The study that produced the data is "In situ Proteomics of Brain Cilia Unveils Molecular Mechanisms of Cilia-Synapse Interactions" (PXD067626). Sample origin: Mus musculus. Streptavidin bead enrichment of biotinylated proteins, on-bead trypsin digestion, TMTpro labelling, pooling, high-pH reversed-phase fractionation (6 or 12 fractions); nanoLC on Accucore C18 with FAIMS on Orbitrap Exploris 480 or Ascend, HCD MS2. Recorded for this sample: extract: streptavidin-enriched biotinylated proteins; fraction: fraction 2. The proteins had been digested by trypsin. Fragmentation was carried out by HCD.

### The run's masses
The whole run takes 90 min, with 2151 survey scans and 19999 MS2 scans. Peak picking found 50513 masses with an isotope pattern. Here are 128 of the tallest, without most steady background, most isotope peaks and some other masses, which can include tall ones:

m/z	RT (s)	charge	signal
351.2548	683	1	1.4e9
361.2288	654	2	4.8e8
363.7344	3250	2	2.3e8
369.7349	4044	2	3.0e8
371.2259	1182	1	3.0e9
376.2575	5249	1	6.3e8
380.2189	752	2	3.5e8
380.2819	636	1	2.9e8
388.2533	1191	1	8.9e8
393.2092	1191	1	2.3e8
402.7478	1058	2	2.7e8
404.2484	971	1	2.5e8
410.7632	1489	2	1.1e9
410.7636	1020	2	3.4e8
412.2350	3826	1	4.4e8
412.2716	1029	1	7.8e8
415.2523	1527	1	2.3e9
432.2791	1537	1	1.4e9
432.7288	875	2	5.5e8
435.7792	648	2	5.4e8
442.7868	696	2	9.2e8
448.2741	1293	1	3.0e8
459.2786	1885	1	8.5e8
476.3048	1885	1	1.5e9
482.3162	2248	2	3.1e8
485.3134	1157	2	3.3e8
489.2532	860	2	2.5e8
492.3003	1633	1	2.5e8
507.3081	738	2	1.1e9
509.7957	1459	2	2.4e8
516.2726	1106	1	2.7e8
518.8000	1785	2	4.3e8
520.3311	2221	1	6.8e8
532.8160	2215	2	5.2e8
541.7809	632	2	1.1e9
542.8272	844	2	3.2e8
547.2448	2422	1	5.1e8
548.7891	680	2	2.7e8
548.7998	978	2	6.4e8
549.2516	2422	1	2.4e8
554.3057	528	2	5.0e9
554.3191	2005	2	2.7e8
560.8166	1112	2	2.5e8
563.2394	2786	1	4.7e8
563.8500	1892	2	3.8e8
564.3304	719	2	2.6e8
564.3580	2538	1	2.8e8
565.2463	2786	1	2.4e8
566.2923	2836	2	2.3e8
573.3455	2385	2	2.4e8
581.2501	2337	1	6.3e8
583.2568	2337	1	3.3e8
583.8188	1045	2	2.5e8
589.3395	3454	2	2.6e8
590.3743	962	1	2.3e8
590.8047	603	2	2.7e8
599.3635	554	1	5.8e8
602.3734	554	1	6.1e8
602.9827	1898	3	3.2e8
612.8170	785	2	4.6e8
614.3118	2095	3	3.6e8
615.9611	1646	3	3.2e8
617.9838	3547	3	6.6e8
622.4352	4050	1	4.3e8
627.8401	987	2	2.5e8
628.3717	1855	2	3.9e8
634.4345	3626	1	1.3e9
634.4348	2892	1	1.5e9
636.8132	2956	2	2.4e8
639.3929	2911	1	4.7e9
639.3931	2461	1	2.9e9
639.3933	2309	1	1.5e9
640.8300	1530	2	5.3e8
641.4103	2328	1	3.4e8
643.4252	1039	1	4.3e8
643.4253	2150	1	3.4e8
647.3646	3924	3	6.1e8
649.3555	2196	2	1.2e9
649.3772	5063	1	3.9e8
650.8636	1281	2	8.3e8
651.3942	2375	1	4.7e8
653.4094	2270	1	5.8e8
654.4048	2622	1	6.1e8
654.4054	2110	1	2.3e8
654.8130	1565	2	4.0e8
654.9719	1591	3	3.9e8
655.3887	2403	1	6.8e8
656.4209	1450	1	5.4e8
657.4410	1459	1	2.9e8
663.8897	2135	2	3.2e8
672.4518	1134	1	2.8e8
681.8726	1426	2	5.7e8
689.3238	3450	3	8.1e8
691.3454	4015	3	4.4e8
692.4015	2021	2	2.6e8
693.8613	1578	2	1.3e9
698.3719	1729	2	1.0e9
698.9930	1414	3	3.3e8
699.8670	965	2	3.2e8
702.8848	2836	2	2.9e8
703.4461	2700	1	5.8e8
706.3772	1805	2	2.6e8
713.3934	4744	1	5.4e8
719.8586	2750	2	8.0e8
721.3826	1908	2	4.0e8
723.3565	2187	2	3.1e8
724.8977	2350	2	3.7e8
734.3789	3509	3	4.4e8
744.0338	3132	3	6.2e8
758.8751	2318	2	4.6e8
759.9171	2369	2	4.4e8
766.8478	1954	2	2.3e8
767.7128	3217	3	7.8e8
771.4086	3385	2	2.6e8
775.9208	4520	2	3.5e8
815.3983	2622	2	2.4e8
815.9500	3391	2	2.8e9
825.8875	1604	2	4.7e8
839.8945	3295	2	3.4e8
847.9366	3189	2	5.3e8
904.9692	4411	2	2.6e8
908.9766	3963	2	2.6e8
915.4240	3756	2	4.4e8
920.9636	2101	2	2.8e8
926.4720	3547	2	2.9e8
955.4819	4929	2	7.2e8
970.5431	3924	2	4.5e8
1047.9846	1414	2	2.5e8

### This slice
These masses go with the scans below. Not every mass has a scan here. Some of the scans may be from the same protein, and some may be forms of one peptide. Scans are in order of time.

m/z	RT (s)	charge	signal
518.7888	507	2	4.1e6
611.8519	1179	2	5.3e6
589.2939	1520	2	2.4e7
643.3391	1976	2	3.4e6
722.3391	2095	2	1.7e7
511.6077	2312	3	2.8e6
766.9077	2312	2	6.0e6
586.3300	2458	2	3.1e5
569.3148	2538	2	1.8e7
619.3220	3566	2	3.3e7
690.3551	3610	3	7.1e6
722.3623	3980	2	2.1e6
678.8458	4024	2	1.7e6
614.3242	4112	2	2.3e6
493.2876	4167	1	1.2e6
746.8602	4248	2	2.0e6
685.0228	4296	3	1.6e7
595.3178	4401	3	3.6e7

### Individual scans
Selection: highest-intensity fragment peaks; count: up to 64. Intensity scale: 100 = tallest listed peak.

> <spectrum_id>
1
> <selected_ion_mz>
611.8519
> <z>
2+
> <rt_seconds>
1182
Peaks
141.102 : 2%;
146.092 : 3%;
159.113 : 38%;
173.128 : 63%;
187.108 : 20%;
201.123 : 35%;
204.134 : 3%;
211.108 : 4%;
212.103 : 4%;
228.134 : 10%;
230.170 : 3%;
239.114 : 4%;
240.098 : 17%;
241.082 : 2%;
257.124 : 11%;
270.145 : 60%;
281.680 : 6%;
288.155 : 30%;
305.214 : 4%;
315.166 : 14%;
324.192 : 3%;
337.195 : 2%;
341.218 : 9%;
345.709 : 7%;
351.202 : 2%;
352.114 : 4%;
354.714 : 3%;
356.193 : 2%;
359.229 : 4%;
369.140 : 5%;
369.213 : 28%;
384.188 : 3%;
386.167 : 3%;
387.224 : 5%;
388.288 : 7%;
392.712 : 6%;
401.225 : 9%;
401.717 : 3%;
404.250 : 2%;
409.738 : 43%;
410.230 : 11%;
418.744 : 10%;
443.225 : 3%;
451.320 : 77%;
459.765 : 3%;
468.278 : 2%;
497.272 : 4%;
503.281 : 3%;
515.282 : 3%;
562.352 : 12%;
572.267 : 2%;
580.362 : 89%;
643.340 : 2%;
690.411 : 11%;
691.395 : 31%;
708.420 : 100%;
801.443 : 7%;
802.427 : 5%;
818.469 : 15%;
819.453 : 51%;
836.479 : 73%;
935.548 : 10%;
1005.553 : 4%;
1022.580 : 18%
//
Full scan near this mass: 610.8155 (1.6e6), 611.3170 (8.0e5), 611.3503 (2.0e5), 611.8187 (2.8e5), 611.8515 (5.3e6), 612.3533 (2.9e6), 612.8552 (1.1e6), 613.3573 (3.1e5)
Explained peaks:
y1	451.320
y2	580.362
y3	708.420
y4	836.479
y4^2	418.744
y5	935.548
y5^2	468.278
y6	1022.580
b2	201.123
b3	288.155
b4	387.224
b5	515.282
b6	643.340
y2-H2O	562.352
y3-H2O	690.411
y3-NH3	691.395
y4-H2O	818.469
y4-NH3	819.453
y4-H2O^2	409.738
y4-NH3^2	410.230
y5-NH3^2	459.765
y6-NH3	1005.553
y6-NH3^2	503.281
b3-H2O	270.145
b4-H2O	369.213
b5-H2O	497.272
a2	173.128
a4	359.229
int SV-CO	159.113
int SV	187.108
int VQ	228.134
int QQ	257.124
int SVQ	315.166
int VQQ	356.193
int QQE	386.167
int SVQQ	443.225
tag ion	305.214
First choice: SISVQQEK[TMTpro] - 99%
From: ATP synthase peripheral stalk subunit b, mitochondrial (Atp5pb, Q9CQQ7)

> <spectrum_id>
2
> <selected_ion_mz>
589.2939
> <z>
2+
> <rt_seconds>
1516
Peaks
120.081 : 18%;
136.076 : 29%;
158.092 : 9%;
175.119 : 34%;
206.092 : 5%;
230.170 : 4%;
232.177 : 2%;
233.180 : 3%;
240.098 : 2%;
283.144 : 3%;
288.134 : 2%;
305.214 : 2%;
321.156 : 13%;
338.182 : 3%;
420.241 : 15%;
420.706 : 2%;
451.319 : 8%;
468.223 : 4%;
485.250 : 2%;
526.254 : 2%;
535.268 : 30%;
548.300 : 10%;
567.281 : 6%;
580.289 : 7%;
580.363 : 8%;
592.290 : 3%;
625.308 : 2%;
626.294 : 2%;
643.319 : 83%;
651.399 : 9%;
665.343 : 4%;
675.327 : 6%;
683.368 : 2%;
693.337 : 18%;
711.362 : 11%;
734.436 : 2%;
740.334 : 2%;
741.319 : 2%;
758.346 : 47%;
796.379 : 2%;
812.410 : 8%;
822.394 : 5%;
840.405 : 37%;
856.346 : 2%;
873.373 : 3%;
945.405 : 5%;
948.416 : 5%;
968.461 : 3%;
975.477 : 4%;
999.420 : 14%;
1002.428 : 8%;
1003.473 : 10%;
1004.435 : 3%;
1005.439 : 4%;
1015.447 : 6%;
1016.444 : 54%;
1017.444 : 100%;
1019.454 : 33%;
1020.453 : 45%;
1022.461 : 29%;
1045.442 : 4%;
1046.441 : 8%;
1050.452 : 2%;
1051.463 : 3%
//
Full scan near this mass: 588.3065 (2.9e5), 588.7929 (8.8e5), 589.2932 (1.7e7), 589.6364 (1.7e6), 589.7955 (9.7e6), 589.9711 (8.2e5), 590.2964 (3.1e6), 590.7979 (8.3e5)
Explained peaks:
y1	175.119
y2	338.182
y3	485.250
y5	643.319
y6	758.346
b1	420.241
b2	535.268
b3	592.290
b4	693.337
b5	840.405
b6	1003.473
y1-NH3	158.092
y2-NH3	321.156
y3-NH3	468.223
y5-H2O	625.308
y5-NH3	626.294
y6-H2O	740.334
y6-NH3	741.319
b4-H2O	675.327
b5-H2O	822.394
a4	665.343
a5	812.410
a6	975.477
p-H2O^2	580.289
F immonium	120.081
Y immonium	136.076
tag ion	305.214
First choice: [TMTpro]-DDGTFYR - 99%
From: Regulator of G-protein signaling 7 (Rgs7, O54829) (or a close relative)

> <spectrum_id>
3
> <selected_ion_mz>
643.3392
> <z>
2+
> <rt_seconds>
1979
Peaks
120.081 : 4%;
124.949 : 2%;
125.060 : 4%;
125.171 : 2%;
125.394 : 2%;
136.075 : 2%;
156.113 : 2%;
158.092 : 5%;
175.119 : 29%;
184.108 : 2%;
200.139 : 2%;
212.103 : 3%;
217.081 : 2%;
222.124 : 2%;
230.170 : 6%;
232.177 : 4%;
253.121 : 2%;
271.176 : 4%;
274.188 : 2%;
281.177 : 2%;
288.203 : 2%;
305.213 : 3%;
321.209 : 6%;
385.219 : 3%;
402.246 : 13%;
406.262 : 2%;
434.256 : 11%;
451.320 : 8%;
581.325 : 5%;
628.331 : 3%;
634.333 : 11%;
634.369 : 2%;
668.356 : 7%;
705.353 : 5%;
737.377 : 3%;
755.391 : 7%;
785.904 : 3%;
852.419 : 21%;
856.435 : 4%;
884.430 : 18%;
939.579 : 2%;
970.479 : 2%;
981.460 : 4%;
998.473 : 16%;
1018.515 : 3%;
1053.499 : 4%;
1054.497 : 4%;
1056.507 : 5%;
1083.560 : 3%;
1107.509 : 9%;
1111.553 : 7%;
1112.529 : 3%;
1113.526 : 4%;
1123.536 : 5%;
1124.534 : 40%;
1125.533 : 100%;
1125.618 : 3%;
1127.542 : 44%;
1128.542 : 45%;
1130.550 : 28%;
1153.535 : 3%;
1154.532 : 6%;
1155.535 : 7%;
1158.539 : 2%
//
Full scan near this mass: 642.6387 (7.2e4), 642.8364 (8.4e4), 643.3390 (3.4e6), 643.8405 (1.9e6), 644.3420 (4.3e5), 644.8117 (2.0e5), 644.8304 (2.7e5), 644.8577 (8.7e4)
Explained peaks:
y1	175.119
y2	288.203
y3	402.246
y6	705.353
y7	852.419
b1	434.256
b2	581.325
b3	668.356
b4	755.391
b5	884.430
b6	998.473
b7	1111.553
y1-NH3	158.092
y2-NH3	271.176
y3-NH3	385.219
b4-H2O	737.377
a1	406.262
a5	856.435
a6	970.479
a7	1083.560
p-H2O^2	634.333
F immonium	120.081
tag ion	305.213
First choice: [TMTpro]-EFSSENLR - 99%
From: Regulator of G-protein signaling 7 (Rgs7, O54829) (or a close relative)

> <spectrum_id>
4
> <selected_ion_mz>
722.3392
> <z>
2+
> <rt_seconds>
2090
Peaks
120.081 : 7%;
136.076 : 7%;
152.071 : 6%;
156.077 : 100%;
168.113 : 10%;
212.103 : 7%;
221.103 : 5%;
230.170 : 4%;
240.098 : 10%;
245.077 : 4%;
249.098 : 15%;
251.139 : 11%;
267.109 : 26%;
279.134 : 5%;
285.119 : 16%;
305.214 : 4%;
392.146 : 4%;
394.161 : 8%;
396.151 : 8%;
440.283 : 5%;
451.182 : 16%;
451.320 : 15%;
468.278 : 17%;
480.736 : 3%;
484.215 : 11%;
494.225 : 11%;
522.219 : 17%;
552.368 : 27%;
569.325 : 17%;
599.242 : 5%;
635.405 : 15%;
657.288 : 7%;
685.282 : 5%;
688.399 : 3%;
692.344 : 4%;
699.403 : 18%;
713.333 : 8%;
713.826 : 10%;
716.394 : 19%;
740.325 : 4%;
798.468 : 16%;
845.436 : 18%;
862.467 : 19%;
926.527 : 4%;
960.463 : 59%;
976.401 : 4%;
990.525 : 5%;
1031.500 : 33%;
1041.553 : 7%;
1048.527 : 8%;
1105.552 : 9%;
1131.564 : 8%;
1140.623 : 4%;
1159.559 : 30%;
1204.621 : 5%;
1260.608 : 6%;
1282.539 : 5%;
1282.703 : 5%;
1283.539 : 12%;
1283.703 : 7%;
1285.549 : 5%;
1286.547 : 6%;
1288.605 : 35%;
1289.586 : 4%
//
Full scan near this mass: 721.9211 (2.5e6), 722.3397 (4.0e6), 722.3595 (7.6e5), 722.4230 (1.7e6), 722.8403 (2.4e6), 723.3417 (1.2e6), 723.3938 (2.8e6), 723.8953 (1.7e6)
Explained peaks:
y1	156.077
y2	285.119
y4	484.215
y5	599.242
y8	976.401
b1	468.278
b2	569.325
b3	716.394
b4	845.436
b5	960.463
b6	1031.500
b7	1159.559
b8	1288.605
y2-H2O	267.109
y3-NH3	396.151
a1	440.283
a3	688.399
a7	1131.564
a8	1260.608
p-H2O^2	713.333
p-NH3^2	713.826
int ED	245.077
int FED	392.146
F immonium	120.081
Y immonium	136.076
tag ion	305.214
First choice: [TMTpro]-YTFEDAQEH - 99%
From: Regulator of G-protein signaling 7 (Rgs7, O54829) (or a close relative)

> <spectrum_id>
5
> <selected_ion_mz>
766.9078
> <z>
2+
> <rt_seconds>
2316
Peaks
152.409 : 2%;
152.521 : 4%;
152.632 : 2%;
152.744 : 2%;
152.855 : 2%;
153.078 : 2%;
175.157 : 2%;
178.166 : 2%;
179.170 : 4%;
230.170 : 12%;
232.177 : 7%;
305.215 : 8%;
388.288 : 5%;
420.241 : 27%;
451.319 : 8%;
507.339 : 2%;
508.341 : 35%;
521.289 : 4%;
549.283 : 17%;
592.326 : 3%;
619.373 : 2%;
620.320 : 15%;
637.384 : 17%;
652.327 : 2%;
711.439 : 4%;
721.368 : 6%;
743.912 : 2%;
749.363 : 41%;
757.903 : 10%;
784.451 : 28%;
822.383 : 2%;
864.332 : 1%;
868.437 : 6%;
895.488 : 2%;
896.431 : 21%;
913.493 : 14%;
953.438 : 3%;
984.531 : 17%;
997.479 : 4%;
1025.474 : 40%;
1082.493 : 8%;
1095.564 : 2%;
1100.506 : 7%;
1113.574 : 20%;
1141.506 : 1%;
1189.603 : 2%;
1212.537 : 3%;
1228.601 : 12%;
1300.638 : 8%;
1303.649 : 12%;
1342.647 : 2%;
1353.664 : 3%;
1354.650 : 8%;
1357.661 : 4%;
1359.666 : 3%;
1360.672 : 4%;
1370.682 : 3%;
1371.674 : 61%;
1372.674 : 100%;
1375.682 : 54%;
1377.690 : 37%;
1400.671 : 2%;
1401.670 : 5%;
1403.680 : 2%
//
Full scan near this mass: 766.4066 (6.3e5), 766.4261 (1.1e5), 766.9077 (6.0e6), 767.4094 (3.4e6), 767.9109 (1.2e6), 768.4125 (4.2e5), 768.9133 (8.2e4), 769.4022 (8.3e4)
Explained peaks:
y1	451.319
y2	508.341
y3	637.384
y4	784.451
y5	913.493
y6	984.531
y7	1113.574
b1	420.241
b2	549.283
b3	620.320
b4	749.363
b5	896.431
b6	1025.474
b7	1082.493
y3-H2O	619.373
y5-H2O	895.488
y7-H2O	1095.564
a2	521.289
a3	592.326
a4	721.368
a5	868.437
a6	997.479
p-H2O^2	757.903
tag ion	305.215
First choice: [TMTpro]-DEAEFEGK[TMTpro] - 99%
From: Queuosine 5'-phosphate N-glycosylase/hydrolase (QNG1, G3X8U3)

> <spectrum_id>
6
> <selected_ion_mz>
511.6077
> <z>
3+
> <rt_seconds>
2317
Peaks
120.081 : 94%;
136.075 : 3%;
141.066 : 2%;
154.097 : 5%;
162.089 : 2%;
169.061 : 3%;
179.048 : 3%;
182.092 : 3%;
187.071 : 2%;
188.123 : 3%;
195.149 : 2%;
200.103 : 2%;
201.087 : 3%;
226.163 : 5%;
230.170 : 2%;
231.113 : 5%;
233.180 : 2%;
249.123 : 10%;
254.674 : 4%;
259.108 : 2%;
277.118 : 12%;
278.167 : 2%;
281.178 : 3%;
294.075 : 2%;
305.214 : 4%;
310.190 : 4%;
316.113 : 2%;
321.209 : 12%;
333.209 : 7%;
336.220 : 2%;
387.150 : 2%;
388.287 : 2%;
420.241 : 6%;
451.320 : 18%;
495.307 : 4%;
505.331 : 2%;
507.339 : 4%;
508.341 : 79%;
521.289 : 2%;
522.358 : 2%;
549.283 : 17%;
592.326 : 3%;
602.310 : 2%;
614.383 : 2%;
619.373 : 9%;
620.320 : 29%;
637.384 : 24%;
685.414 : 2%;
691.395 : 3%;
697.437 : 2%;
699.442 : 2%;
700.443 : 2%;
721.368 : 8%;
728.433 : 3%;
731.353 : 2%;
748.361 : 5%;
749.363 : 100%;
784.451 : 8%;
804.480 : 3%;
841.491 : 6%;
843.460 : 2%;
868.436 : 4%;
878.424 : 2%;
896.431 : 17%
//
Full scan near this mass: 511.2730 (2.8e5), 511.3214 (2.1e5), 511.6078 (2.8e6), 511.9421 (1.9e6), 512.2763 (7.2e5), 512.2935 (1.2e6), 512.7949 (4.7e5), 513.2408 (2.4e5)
Same neutral mass as scan 5, at another charge and at about the same time. Recurring here: scan 5's b2, b3, b4, b5, y1, y2, y3 and y4.
Explained peaks:
y1	451.320
y1^2	226.163
y2	508.341
y2^2	254.674
y3	637.384
y4	784.451
b1	420.241
b2	549.283
b3	620.320
b4	749.363
b5	896.431
y3-H2O	619.373
y3-H2O^2	310.190
b3-H2O	602.310
b4-H2O	731.353
b5-H2O	878.424
a2	521.289
a3	592.326
a4	721.368
a5	868.436
int EG-H2O	169.061
int EG	187.071
int EA	201.087
int EF-CO	249.123
int EF-H2O	259.108
int EF	277.118
F immonium	120.081
tag ion	305.214
First choice: [TMTpro]-DEAEFEGK[TMTpro] - 99%
From: Queuosine 5'-phosphate N-glycosylase/hydrolase (QNG1, G3X8U3)

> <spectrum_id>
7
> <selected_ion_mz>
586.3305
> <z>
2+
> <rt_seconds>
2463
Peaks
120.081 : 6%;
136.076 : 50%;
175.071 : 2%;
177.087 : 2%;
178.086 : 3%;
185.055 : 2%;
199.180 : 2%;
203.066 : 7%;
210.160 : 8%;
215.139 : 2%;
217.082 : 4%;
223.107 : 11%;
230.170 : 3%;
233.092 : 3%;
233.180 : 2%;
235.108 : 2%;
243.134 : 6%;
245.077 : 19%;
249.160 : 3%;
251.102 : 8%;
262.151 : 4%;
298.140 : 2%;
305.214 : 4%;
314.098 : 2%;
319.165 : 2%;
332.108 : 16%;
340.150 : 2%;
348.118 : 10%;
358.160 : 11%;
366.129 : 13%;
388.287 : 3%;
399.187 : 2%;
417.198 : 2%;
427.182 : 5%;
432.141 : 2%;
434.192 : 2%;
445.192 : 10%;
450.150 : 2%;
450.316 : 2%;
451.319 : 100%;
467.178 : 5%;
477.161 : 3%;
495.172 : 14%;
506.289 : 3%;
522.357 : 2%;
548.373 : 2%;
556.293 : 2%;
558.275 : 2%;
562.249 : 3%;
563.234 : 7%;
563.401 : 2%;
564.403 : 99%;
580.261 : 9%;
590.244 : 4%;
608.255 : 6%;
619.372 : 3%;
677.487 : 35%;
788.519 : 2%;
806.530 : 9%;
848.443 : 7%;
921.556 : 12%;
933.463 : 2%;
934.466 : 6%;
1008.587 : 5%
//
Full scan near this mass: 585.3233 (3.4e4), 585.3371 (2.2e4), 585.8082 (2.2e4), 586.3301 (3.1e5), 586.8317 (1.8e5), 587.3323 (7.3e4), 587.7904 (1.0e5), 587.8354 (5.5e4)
Explained peaks:
y1	451.319
y2	564.403
y3	677.487
y4	806.530
y5	921.556
y6	1008.587
b2	251.102
b3	366.129
b4	495.172
b5	608.255
y4-H2O	788.519
b2-H2O	233.092
b3-H2O	348.118
b4-H2O	477.161
b5-H2O	590.244
a2	223.107
a4	467.178
a5	580.261
int SD-CO	175.071
int SD-H2O	185.055
int SD	203.066
int EL-CO	215.139
int DE-CO	217.082
int EL	243.134
int DE	245.077
int SDE-H2O	314.098
int SDE	332.108
int DEL-H2O	340.150
int DEL	358.160
int SDEL	445.192
Y immonium	136.076
tag ion	305.214
First choice: YSDELLK[TMTpro] - 99%
From: Queuosine 5'-phosphate N-glycosylase/hydrolase (QNG1, G3X8U3)

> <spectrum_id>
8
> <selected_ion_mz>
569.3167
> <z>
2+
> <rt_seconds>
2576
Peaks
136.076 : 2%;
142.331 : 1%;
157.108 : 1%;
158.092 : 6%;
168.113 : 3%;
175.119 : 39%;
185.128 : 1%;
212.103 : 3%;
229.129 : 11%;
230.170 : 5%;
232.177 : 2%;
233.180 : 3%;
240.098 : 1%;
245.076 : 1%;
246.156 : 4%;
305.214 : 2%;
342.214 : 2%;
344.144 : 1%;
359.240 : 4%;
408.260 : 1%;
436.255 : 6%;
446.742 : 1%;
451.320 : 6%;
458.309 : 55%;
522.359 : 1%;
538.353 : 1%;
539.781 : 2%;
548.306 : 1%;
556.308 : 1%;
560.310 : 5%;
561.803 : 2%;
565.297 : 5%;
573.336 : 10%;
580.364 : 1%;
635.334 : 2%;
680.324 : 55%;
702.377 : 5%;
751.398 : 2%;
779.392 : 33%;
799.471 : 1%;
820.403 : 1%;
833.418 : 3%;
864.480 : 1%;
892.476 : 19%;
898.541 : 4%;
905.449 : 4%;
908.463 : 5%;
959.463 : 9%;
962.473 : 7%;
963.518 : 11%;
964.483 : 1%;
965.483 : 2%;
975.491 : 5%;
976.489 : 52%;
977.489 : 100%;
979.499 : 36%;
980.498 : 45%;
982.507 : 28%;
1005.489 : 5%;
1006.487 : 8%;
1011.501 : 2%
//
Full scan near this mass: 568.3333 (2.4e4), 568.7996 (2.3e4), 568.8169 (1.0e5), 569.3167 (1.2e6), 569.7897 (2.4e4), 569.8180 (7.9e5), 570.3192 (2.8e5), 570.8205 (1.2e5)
Explained peaks:
y1	175.119
y2	246.156
y3	359.240
y4	458.309
y5	573.336
y6	702.377
b1	436.255
b2	565.297
b3	680.324
b4	779.392
b5	892.476
b6	963.518
y1-H2O	157.108
y1-NH3	158.092
y2-NH3	229.129
y3-NH3	342.214
y5-NH3	556.308
a1	408.260
a4	751.398
a5	864.480
p-H2O^2	560.310
int IA	185.128
int ED	245.076
int EDV	344.144
tag ion	305.214
First choice: [TMTpro]-MEDVIAR - 99%
From: Regulator of G-protein signaling 7 (Rgs7, O54829)

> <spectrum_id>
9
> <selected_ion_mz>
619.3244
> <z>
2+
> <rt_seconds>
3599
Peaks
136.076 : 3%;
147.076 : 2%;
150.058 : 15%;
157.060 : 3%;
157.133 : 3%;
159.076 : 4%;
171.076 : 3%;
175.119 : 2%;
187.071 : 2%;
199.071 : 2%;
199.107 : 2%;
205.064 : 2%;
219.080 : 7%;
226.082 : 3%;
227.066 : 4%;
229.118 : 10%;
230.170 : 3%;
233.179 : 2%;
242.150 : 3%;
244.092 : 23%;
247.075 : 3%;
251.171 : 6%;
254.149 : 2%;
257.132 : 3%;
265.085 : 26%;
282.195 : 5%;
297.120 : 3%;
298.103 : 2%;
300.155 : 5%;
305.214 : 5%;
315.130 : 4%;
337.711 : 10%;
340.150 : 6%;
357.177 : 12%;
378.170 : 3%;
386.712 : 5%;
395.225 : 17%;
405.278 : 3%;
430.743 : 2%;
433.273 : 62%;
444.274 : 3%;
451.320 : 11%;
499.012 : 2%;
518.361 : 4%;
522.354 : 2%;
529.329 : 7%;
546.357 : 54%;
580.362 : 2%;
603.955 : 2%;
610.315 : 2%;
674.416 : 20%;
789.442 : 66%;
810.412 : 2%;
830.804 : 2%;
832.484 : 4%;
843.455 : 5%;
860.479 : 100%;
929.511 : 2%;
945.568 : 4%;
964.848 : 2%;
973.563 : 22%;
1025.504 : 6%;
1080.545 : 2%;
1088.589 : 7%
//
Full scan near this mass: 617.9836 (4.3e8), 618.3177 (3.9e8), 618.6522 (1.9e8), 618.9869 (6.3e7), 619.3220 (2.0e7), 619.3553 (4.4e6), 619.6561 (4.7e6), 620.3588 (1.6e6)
Explained peaks:
y1	150.058
y2	265.085
y3	378.170
b1	433.273
b2	546.357
b3	674.416
b4	789.442
b5	860.479
b6	973.563
b7	1088.589
y2-H2O	247.075
b2-NH3	529.329
b5-NH3	843.455
a1	405.278
a2	518.361
a5	832.484
a6	945.568
p-H2O^2	610.315
int DA-CO	159.076
int DA	187.071
int ID	229.118
int IQ	242.150
int QD	244.092
int DAI	300.155
int QDA	315.130
int IQD	357.177
tag ion	305.214
First choice: [TMTpro]-QIQDAIDM - 99%
From: ATP synthase peripheral stalk subunit b, mitochondrial (Atp5pb, Q9CQQ7)

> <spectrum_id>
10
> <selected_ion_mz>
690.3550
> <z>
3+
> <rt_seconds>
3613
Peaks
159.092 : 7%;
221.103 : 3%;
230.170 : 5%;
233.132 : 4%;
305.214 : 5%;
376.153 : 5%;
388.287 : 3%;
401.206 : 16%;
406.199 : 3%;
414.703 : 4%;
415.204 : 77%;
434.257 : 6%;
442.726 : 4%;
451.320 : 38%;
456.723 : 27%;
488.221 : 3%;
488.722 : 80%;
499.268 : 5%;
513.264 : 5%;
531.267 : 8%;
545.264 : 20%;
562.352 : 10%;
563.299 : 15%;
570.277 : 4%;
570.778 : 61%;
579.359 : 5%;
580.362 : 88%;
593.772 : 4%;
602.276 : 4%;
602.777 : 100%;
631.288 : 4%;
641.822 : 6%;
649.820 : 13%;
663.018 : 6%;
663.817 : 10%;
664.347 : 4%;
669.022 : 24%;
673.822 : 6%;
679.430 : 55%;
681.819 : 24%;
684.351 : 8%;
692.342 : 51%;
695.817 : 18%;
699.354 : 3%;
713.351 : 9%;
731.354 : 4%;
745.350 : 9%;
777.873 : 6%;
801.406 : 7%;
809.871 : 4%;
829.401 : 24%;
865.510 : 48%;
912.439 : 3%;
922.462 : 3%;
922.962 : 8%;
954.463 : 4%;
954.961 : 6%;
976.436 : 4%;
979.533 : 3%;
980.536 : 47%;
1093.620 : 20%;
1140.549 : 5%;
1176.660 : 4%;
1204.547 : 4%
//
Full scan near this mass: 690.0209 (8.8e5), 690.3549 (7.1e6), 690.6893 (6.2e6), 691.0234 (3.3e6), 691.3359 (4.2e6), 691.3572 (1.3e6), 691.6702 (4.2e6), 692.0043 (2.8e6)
Explained peaks:
y1	451.320
y2	580.362
y3	679.430
y4	865.510
y5	980.536
y6	1093.620
b1	434.257
b2	563.299
b3	692.342
b4	829.401
b4^2	415.204
b5	976.436
b5^2	488.722
b6^2	545.264
b7	1204.547
b7^2	602.777
b8^2	695.817
b9^2	745.350
b10^2	809.871
y2-H2O	562.352
y7-CH4SO	1176.660
b4-H2O^2	406.199
b5-CH4SO	912.439
b7-CH4SO	1140.549
b7-H2O^2	593.772
a3	664.347
a4	801.406
p-CH4SO^3	669.022
p-H2O^3	684.351
int M[Oxidation]ID	376.153
W immonium	159.092
tag ion	305.214
First choice: [TMTpro]-EEEHM[Oxidation]IDWVEK[TMTpro] - 99%
From: ATP synthase peripheral stalk subunit b, mitochondrial (Atp5pb, Q9CQQ7)

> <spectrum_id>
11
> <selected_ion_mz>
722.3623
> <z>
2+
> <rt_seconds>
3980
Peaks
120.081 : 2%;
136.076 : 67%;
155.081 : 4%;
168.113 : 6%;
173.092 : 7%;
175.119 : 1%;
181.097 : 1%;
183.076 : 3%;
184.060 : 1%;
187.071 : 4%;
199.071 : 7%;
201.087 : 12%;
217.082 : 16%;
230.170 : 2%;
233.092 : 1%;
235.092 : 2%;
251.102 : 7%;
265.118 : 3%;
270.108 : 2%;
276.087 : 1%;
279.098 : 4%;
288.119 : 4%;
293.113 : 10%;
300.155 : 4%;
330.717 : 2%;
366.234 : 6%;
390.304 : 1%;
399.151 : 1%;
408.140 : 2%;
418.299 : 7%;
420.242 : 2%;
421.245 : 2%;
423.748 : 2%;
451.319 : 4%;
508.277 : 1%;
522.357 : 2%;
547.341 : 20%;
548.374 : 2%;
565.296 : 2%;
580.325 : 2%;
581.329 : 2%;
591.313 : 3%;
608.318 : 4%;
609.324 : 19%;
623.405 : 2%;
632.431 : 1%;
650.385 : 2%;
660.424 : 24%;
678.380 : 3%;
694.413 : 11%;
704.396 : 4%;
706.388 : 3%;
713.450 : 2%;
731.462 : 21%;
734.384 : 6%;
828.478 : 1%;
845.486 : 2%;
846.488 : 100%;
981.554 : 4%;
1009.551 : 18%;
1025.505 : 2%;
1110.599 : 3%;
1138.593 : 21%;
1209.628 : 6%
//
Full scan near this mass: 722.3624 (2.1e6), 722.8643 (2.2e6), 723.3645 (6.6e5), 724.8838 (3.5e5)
Explained peaks:
y2	235.092
b1	418.299
b2	547.341
b3	660.424
b4	731.462
b5	846.488
b6	1009.551
b7	1138.593
b8	1209.628
y2-H2O	217.082
y3-H2O	288.119
b4-H2O	713.450
b5-H2O	828.478
a1	390.304
a3	632.431
a6	981.554
a7	1110.599
int EA-CO	173.092
int EA-H2O	183.076
int AD	187.071
int EA	201.087
int DY-CO	251.102
int YE-CO	265.118
int DY	279.098
int YE	293.113
int LAD	300.155
int DYE	408.140
Y immonium	136.076
First choice: [TMTpro]-LELADYEAES - 99%
From: Regulator of G-protein signaling 7 (Rgs7, O54829)

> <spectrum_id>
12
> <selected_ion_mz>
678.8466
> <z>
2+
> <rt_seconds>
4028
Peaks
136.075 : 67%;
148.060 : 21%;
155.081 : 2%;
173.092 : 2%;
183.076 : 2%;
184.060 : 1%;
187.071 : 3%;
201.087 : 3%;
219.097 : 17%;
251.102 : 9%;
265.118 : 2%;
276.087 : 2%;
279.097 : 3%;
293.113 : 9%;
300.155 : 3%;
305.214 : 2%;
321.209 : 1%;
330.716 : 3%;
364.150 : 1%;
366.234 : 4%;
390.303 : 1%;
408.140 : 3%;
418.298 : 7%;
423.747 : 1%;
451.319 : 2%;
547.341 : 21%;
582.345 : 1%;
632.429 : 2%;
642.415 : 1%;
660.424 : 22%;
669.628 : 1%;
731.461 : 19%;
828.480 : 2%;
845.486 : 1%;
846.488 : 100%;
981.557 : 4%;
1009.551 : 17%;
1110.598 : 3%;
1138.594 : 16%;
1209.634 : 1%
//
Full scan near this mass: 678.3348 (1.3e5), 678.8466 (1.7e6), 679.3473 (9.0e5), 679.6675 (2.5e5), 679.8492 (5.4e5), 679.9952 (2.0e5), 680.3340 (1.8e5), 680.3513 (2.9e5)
Compared with scan 11, the neutral mass is about 87.03 Da lighter. Shared peaks include that scan's b1, b2, b3, b4, b5, b6, b7 and b8. Moved by the same mass: that scan's y2 to 148.060 (y1 here).
Explained peaks:
y1	148.060
y2	219.097
b1	418.298
b2	547.341
b3	660.424
b4	731.461
b5	846.488
b6	1009.551
b7	1138.594
b8	1209.634
y2-H2O	201.087
b3-H2O	642.415
b5-H2O	828.480
a1	390.303
a3	632.429
a6	981.557
a7	1110.598
int AD	187.071
int DY-CO	251.102
int YE-CO	265.118
int DY	279.097
int YE	293.113
int LAD	300.155
int YEA	364.150
int DYE	408.140
Y immonium	136.075
tag ion	305.214
First choice: [TMTpro]-LELADYEAE - 99%
From: Regulator of G-protein signaling 7 (Rgs7, O54829) (or a close relative)

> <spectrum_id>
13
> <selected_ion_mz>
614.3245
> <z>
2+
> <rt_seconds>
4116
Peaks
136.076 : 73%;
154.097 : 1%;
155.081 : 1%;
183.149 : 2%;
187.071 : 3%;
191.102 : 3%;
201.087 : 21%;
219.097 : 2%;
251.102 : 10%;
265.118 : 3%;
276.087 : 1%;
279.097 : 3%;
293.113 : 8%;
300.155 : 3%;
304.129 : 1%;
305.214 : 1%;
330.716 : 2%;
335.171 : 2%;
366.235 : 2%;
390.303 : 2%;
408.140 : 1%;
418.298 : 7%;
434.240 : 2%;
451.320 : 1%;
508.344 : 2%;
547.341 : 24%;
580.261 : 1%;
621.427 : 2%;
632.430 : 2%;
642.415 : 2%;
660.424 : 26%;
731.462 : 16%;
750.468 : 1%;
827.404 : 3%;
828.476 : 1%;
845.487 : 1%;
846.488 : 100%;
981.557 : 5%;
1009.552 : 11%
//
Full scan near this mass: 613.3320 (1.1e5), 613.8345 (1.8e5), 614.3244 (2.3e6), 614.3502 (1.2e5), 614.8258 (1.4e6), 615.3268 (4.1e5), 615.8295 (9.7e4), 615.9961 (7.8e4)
Relative to scan 12, this peptide measures about 129.04 Da lighter. The peaks in common include scan 12's b1, b2, b3, b4, b5 and b6.
Explained peaks:
y2	219.097
b1	418.298
b2	547.341
b3	660.424
b4	731.462
b5	846.488
b6	1009.552
y2-H2O	201.087
b3-H2O	642.415
b5-H2O	828.476
a1	390.303
a3	632.430
a6	981.557
int AD	187.071
int DY-CO	251.102
int YE-CO	265.118
int DY	279.097
int YE	293.113
int LAD	300.155
int DYE	408.140
Y immonium	136.076
tag ion	305.214
First choice: [TMTpro]-LELADYEA - 99%
From: Regulator of G-protein signaling 7 (Rgs7, O54829) (or a close relative)

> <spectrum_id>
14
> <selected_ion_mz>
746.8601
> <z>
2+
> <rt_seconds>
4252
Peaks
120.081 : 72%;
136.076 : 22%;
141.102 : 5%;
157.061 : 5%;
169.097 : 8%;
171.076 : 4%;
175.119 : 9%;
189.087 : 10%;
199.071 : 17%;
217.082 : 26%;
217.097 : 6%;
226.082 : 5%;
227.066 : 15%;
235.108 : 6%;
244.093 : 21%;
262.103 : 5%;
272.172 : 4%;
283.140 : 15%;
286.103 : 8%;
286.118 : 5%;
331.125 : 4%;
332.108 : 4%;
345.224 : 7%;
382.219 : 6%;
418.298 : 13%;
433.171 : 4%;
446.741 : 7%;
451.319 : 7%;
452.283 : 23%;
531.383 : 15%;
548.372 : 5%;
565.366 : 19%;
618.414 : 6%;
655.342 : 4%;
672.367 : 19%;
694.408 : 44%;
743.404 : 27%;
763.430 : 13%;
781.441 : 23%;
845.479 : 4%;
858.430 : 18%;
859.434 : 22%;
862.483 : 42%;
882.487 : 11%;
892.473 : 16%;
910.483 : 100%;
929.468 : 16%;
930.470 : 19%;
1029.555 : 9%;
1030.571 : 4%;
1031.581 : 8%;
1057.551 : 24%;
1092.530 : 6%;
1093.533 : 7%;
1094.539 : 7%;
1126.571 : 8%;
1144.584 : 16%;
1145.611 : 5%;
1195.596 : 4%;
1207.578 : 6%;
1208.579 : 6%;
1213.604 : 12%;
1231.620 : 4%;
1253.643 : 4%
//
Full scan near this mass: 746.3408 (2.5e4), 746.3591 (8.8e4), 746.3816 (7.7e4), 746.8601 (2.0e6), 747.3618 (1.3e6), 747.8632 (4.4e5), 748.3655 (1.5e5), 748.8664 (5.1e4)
Explained peaks:
y2	262.103
b1	452.283
b2	565.366
b3	694.408
b4	781.441
b5	910.483
b6	1057.551
b7	1144.584
b8	1231.620
y2-H2O	244.093
y3-H2O	331.125
y3-NH3	332.108
b4-H2O	763.430
b5-H2O	892.473
b7-H2O	1126.571
b8-H2O	1213.604
a5	882.487
a6	1029.555
int ES-CO	189.087
int ES-H2O	199.071
int ES	217.082
int FS-H2O	217.097
int FS	235.108
F immonium	120.081
First choice: [TMTpro]-FLESEFSSEN - 99%
From: Regulator of G-protein signaling 7 (Rgs7, O54829) (or a close relative)

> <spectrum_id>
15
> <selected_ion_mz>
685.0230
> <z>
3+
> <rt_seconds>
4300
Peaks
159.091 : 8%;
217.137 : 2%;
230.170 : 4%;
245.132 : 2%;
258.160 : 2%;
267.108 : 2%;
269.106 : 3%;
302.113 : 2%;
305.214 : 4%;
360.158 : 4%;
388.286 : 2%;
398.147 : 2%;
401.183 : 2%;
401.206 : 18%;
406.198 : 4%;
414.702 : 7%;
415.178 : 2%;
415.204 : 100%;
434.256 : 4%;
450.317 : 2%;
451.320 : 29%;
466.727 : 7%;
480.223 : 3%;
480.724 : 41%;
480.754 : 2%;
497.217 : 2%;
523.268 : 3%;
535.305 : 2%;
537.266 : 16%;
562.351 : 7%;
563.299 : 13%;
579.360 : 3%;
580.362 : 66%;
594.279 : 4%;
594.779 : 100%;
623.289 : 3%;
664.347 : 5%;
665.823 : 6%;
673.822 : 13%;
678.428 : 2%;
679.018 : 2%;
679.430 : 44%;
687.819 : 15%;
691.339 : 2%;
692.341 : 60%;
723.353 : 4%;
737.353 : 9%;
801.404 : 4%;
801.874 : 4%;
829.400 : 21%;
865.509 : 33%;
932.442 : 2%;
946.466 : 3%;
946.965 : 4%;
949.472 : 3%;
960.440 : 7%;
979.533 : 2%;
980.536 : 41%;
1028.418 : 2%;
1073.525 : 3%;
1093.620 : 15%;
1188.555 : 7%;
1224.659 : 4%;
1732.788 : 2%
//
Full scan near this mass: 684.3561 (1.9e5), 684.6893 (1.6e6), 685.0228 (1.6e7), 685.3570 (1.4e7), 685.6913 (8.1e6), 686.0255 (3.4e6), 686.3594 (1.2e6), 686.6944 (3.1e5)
Compared with scan 10, this peptide measures about 16.00 Da lighter. The peaks in common include that scan's b4, b4^2, y1, y2, y3, y4, y5 and y6. Moved by the same mass, divided by the ion's charge: that scan's b5 to 960.440, b5^2 to 480.724, b6^2 to 537.266, b7 to 1188.555, b7^2 to 594.779.
Explained peaks:
y1	451.320
y2	580.362
y3	679.430
y4	865.509
y5	980.536
y6	1093.620
y7	1224.659
b1	434.256
b2	563.299
b3	692.341
b4	829.400
b4^2	415.204
b5	960.440
b5^2	480.724
b6	1073.525
b6^2	537.266
b7	1188.555
b7^2	594.779
b8^2	687.819
b9^2	737.353
b10^2	801.874
y2-H2O	562.351
y10-H2O^2	801.404
b4-H2O^2	406.198
a2	535.305
a3	664.347
a5	932.442
p-H2O^3	679.018
int MI-CO	217.137
int MI	245.132
int EH	267.108
int HM	269.106
int DW	302.113
int MID	360.158
int EHM	398.147
int DWV	401.183
int HMID	497.217
W immonium	159.091
tag ion	305.214
First choice: [TMTpro]-EEEHMIDWVEK[TMTpro] - 99%
From: ATP synthase peripheral stalk subunit b, mitochondrial (Atp5pb, Q9CQQ7)

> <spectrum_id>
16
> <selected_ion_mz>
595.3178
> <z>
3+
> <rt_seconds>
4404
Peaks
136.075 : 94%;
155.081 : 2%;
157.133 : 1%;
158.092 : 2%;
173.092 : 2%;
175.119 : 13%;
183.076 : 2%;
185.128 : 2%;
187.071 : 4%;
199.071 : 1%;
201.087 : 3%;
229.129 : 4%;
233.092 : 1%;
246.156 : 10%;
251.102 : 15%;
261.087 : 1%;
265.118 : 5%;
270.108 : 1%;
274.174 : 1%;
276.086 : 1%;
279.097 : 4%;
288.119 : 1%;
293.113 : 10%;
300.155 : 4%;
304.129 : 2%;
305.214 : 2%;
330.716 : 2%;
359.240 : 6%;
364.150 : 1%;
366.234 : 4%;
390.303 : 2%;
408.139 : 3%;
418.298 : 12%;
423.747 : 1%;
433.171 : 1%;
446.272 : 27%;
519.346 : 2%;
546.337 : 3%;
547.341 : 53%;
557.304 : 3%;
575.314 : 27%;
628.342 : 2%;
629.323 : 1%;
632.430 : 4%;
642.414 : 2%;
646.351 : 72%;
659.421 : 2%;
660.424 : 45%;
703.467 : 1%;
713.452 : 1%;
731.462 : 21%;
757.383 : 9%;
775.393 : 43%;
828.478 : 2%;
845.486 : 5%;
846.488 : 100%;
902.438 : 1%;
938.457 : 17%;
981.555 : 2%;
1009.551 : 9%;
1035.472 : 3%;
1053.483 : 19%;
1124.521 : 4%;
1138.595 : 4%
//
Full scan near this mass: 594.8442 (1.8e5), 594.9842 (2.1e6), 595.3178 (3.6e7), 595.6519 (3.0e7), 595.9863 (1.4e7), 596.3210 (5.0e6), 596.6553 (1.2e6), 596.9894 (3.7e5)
Against scan 11, this peptide measures about 340.22 Da heavier. Recurring here: that scan's b1, b2, b3, b4, b5, b6 and b7. Shifted by that mass: that scan's y2 to 575.314 (y5 here).
Explained peaks:
y1	175.119
y2	246.156
y3	359.240
y4	446.272
y5	575.314
y6	646.351
y7	775.393
y8	938.457
y9	1053.483
y10	1124.521
b1	418.298
b2	547.341
b3	660.424
b4	731.462
b5	846.488
b6	1009.551
b7	1138.595
y1-NH3	158.092
y2-NH3	229.129
y5-H2O	557.304
y6-H2O	628.342
y6-NH3	629.323
y7-H2O	757.383
y9-H2O	1035.472
b3-H2O	642.414
b4-H2O	713.452
b5-H2O	828.478
a1	390.303
a2	519.346
a3	632.430
a4	703.467
a6	981.555
int LA-CO	157.133
int EA-CO	173.092
int EA-H2O	183.076
int LA	185.128
int AD	187.071
int EA	201.087
int DY-CO	251.102
int YE-CO	265.118
int AES-H2O	270.108
int DY	279.097
int AES	288.119
int YE	293.113
int LAD	300.155
int YEA	364.150
int DYE	408.139
Y immonium	136.075
tag ion	305.214
First choice: [TMTpro]-LELADYEAESLAR - 99%
From: Regulator of G-protein signaling 7 (Rgs7, O54829)

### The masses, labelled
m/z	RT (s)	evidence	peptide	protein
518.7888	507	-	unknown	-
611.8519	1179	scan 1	SISVQQEK[TMTpro]	Atp5pb
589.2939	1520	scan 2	[TMTpro]-DDGTFYR	Rgs7 (or a close relative)
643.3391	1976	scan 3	[TMTpro]-EFSSENLR	Rgs7 (or a close relative)
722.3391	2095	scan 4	[TMTpro]-YTFEDAQEH	Rgs7 (or a close relative)
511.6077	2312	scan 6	[TMTpro]-DEAEFEGK[TMTpro]	QNG1
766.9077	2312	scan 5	[TMTpro]-DEAEFEGK[TMTpro]	QNG1
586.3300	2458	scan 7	YSDELLK[TMTpro]	QNG1
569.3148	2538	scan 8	[TMTpro]-MEDVIAR	Rgs7
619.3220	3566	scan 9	[TMTpro]-QIQDAIDM	Atp5pb
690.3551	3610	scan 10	[TMTpro]-EEEHM[Oxidation]IDWVEK[TMTpro]	Atp5pb
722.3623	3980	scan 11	[TMTpro]-LELADYEAES	Rgs7
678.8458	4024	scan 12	[TMTpro]-LELADYEAE	Rgs7 (or a close relative)
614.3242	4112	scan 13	[TMTpro]-LELADYEA	Rgs7 (or a close relative)
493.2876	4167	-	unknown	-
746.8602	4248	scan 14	[TMTpro]-FLESEFSSEN	Rgs7 (or a close relative)
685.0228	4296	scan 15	[TMTpro]-EEEHMIDWVEK[TMTpro]	Atp5pb
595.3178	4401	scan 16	[TMTpro]-LELADYEAESLAR	Rgs7

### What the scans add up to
- Scans 1, 9, 10 and 15: 3 peptides of ATP synthase peripheral stalk subunit b, mitochondrial (Atp5pb, Q9CQQ7). These scans cover residues 145-152, 211-221 and 226-233 of its 256 residues.
- Scans 2, 3, 4, 8, 11, 12, 13, 14 and 16: 9 peptides of Regulator of G-protein signaling 7 (Rgs7, O54829). These scans cover residues 27-33, 103-109, 143-155, 350-361 and 417-425 of its 469 residues. 6 of the peptides could also come from a close relative.
- Scans 5, 6 and 7: 2 peptides of Queuosine 5'-phosphate N-glycosylase/hydrolase (QNG1, G3X8U3). These scans cover residues 192-199 and 252-258 of its 338 residues.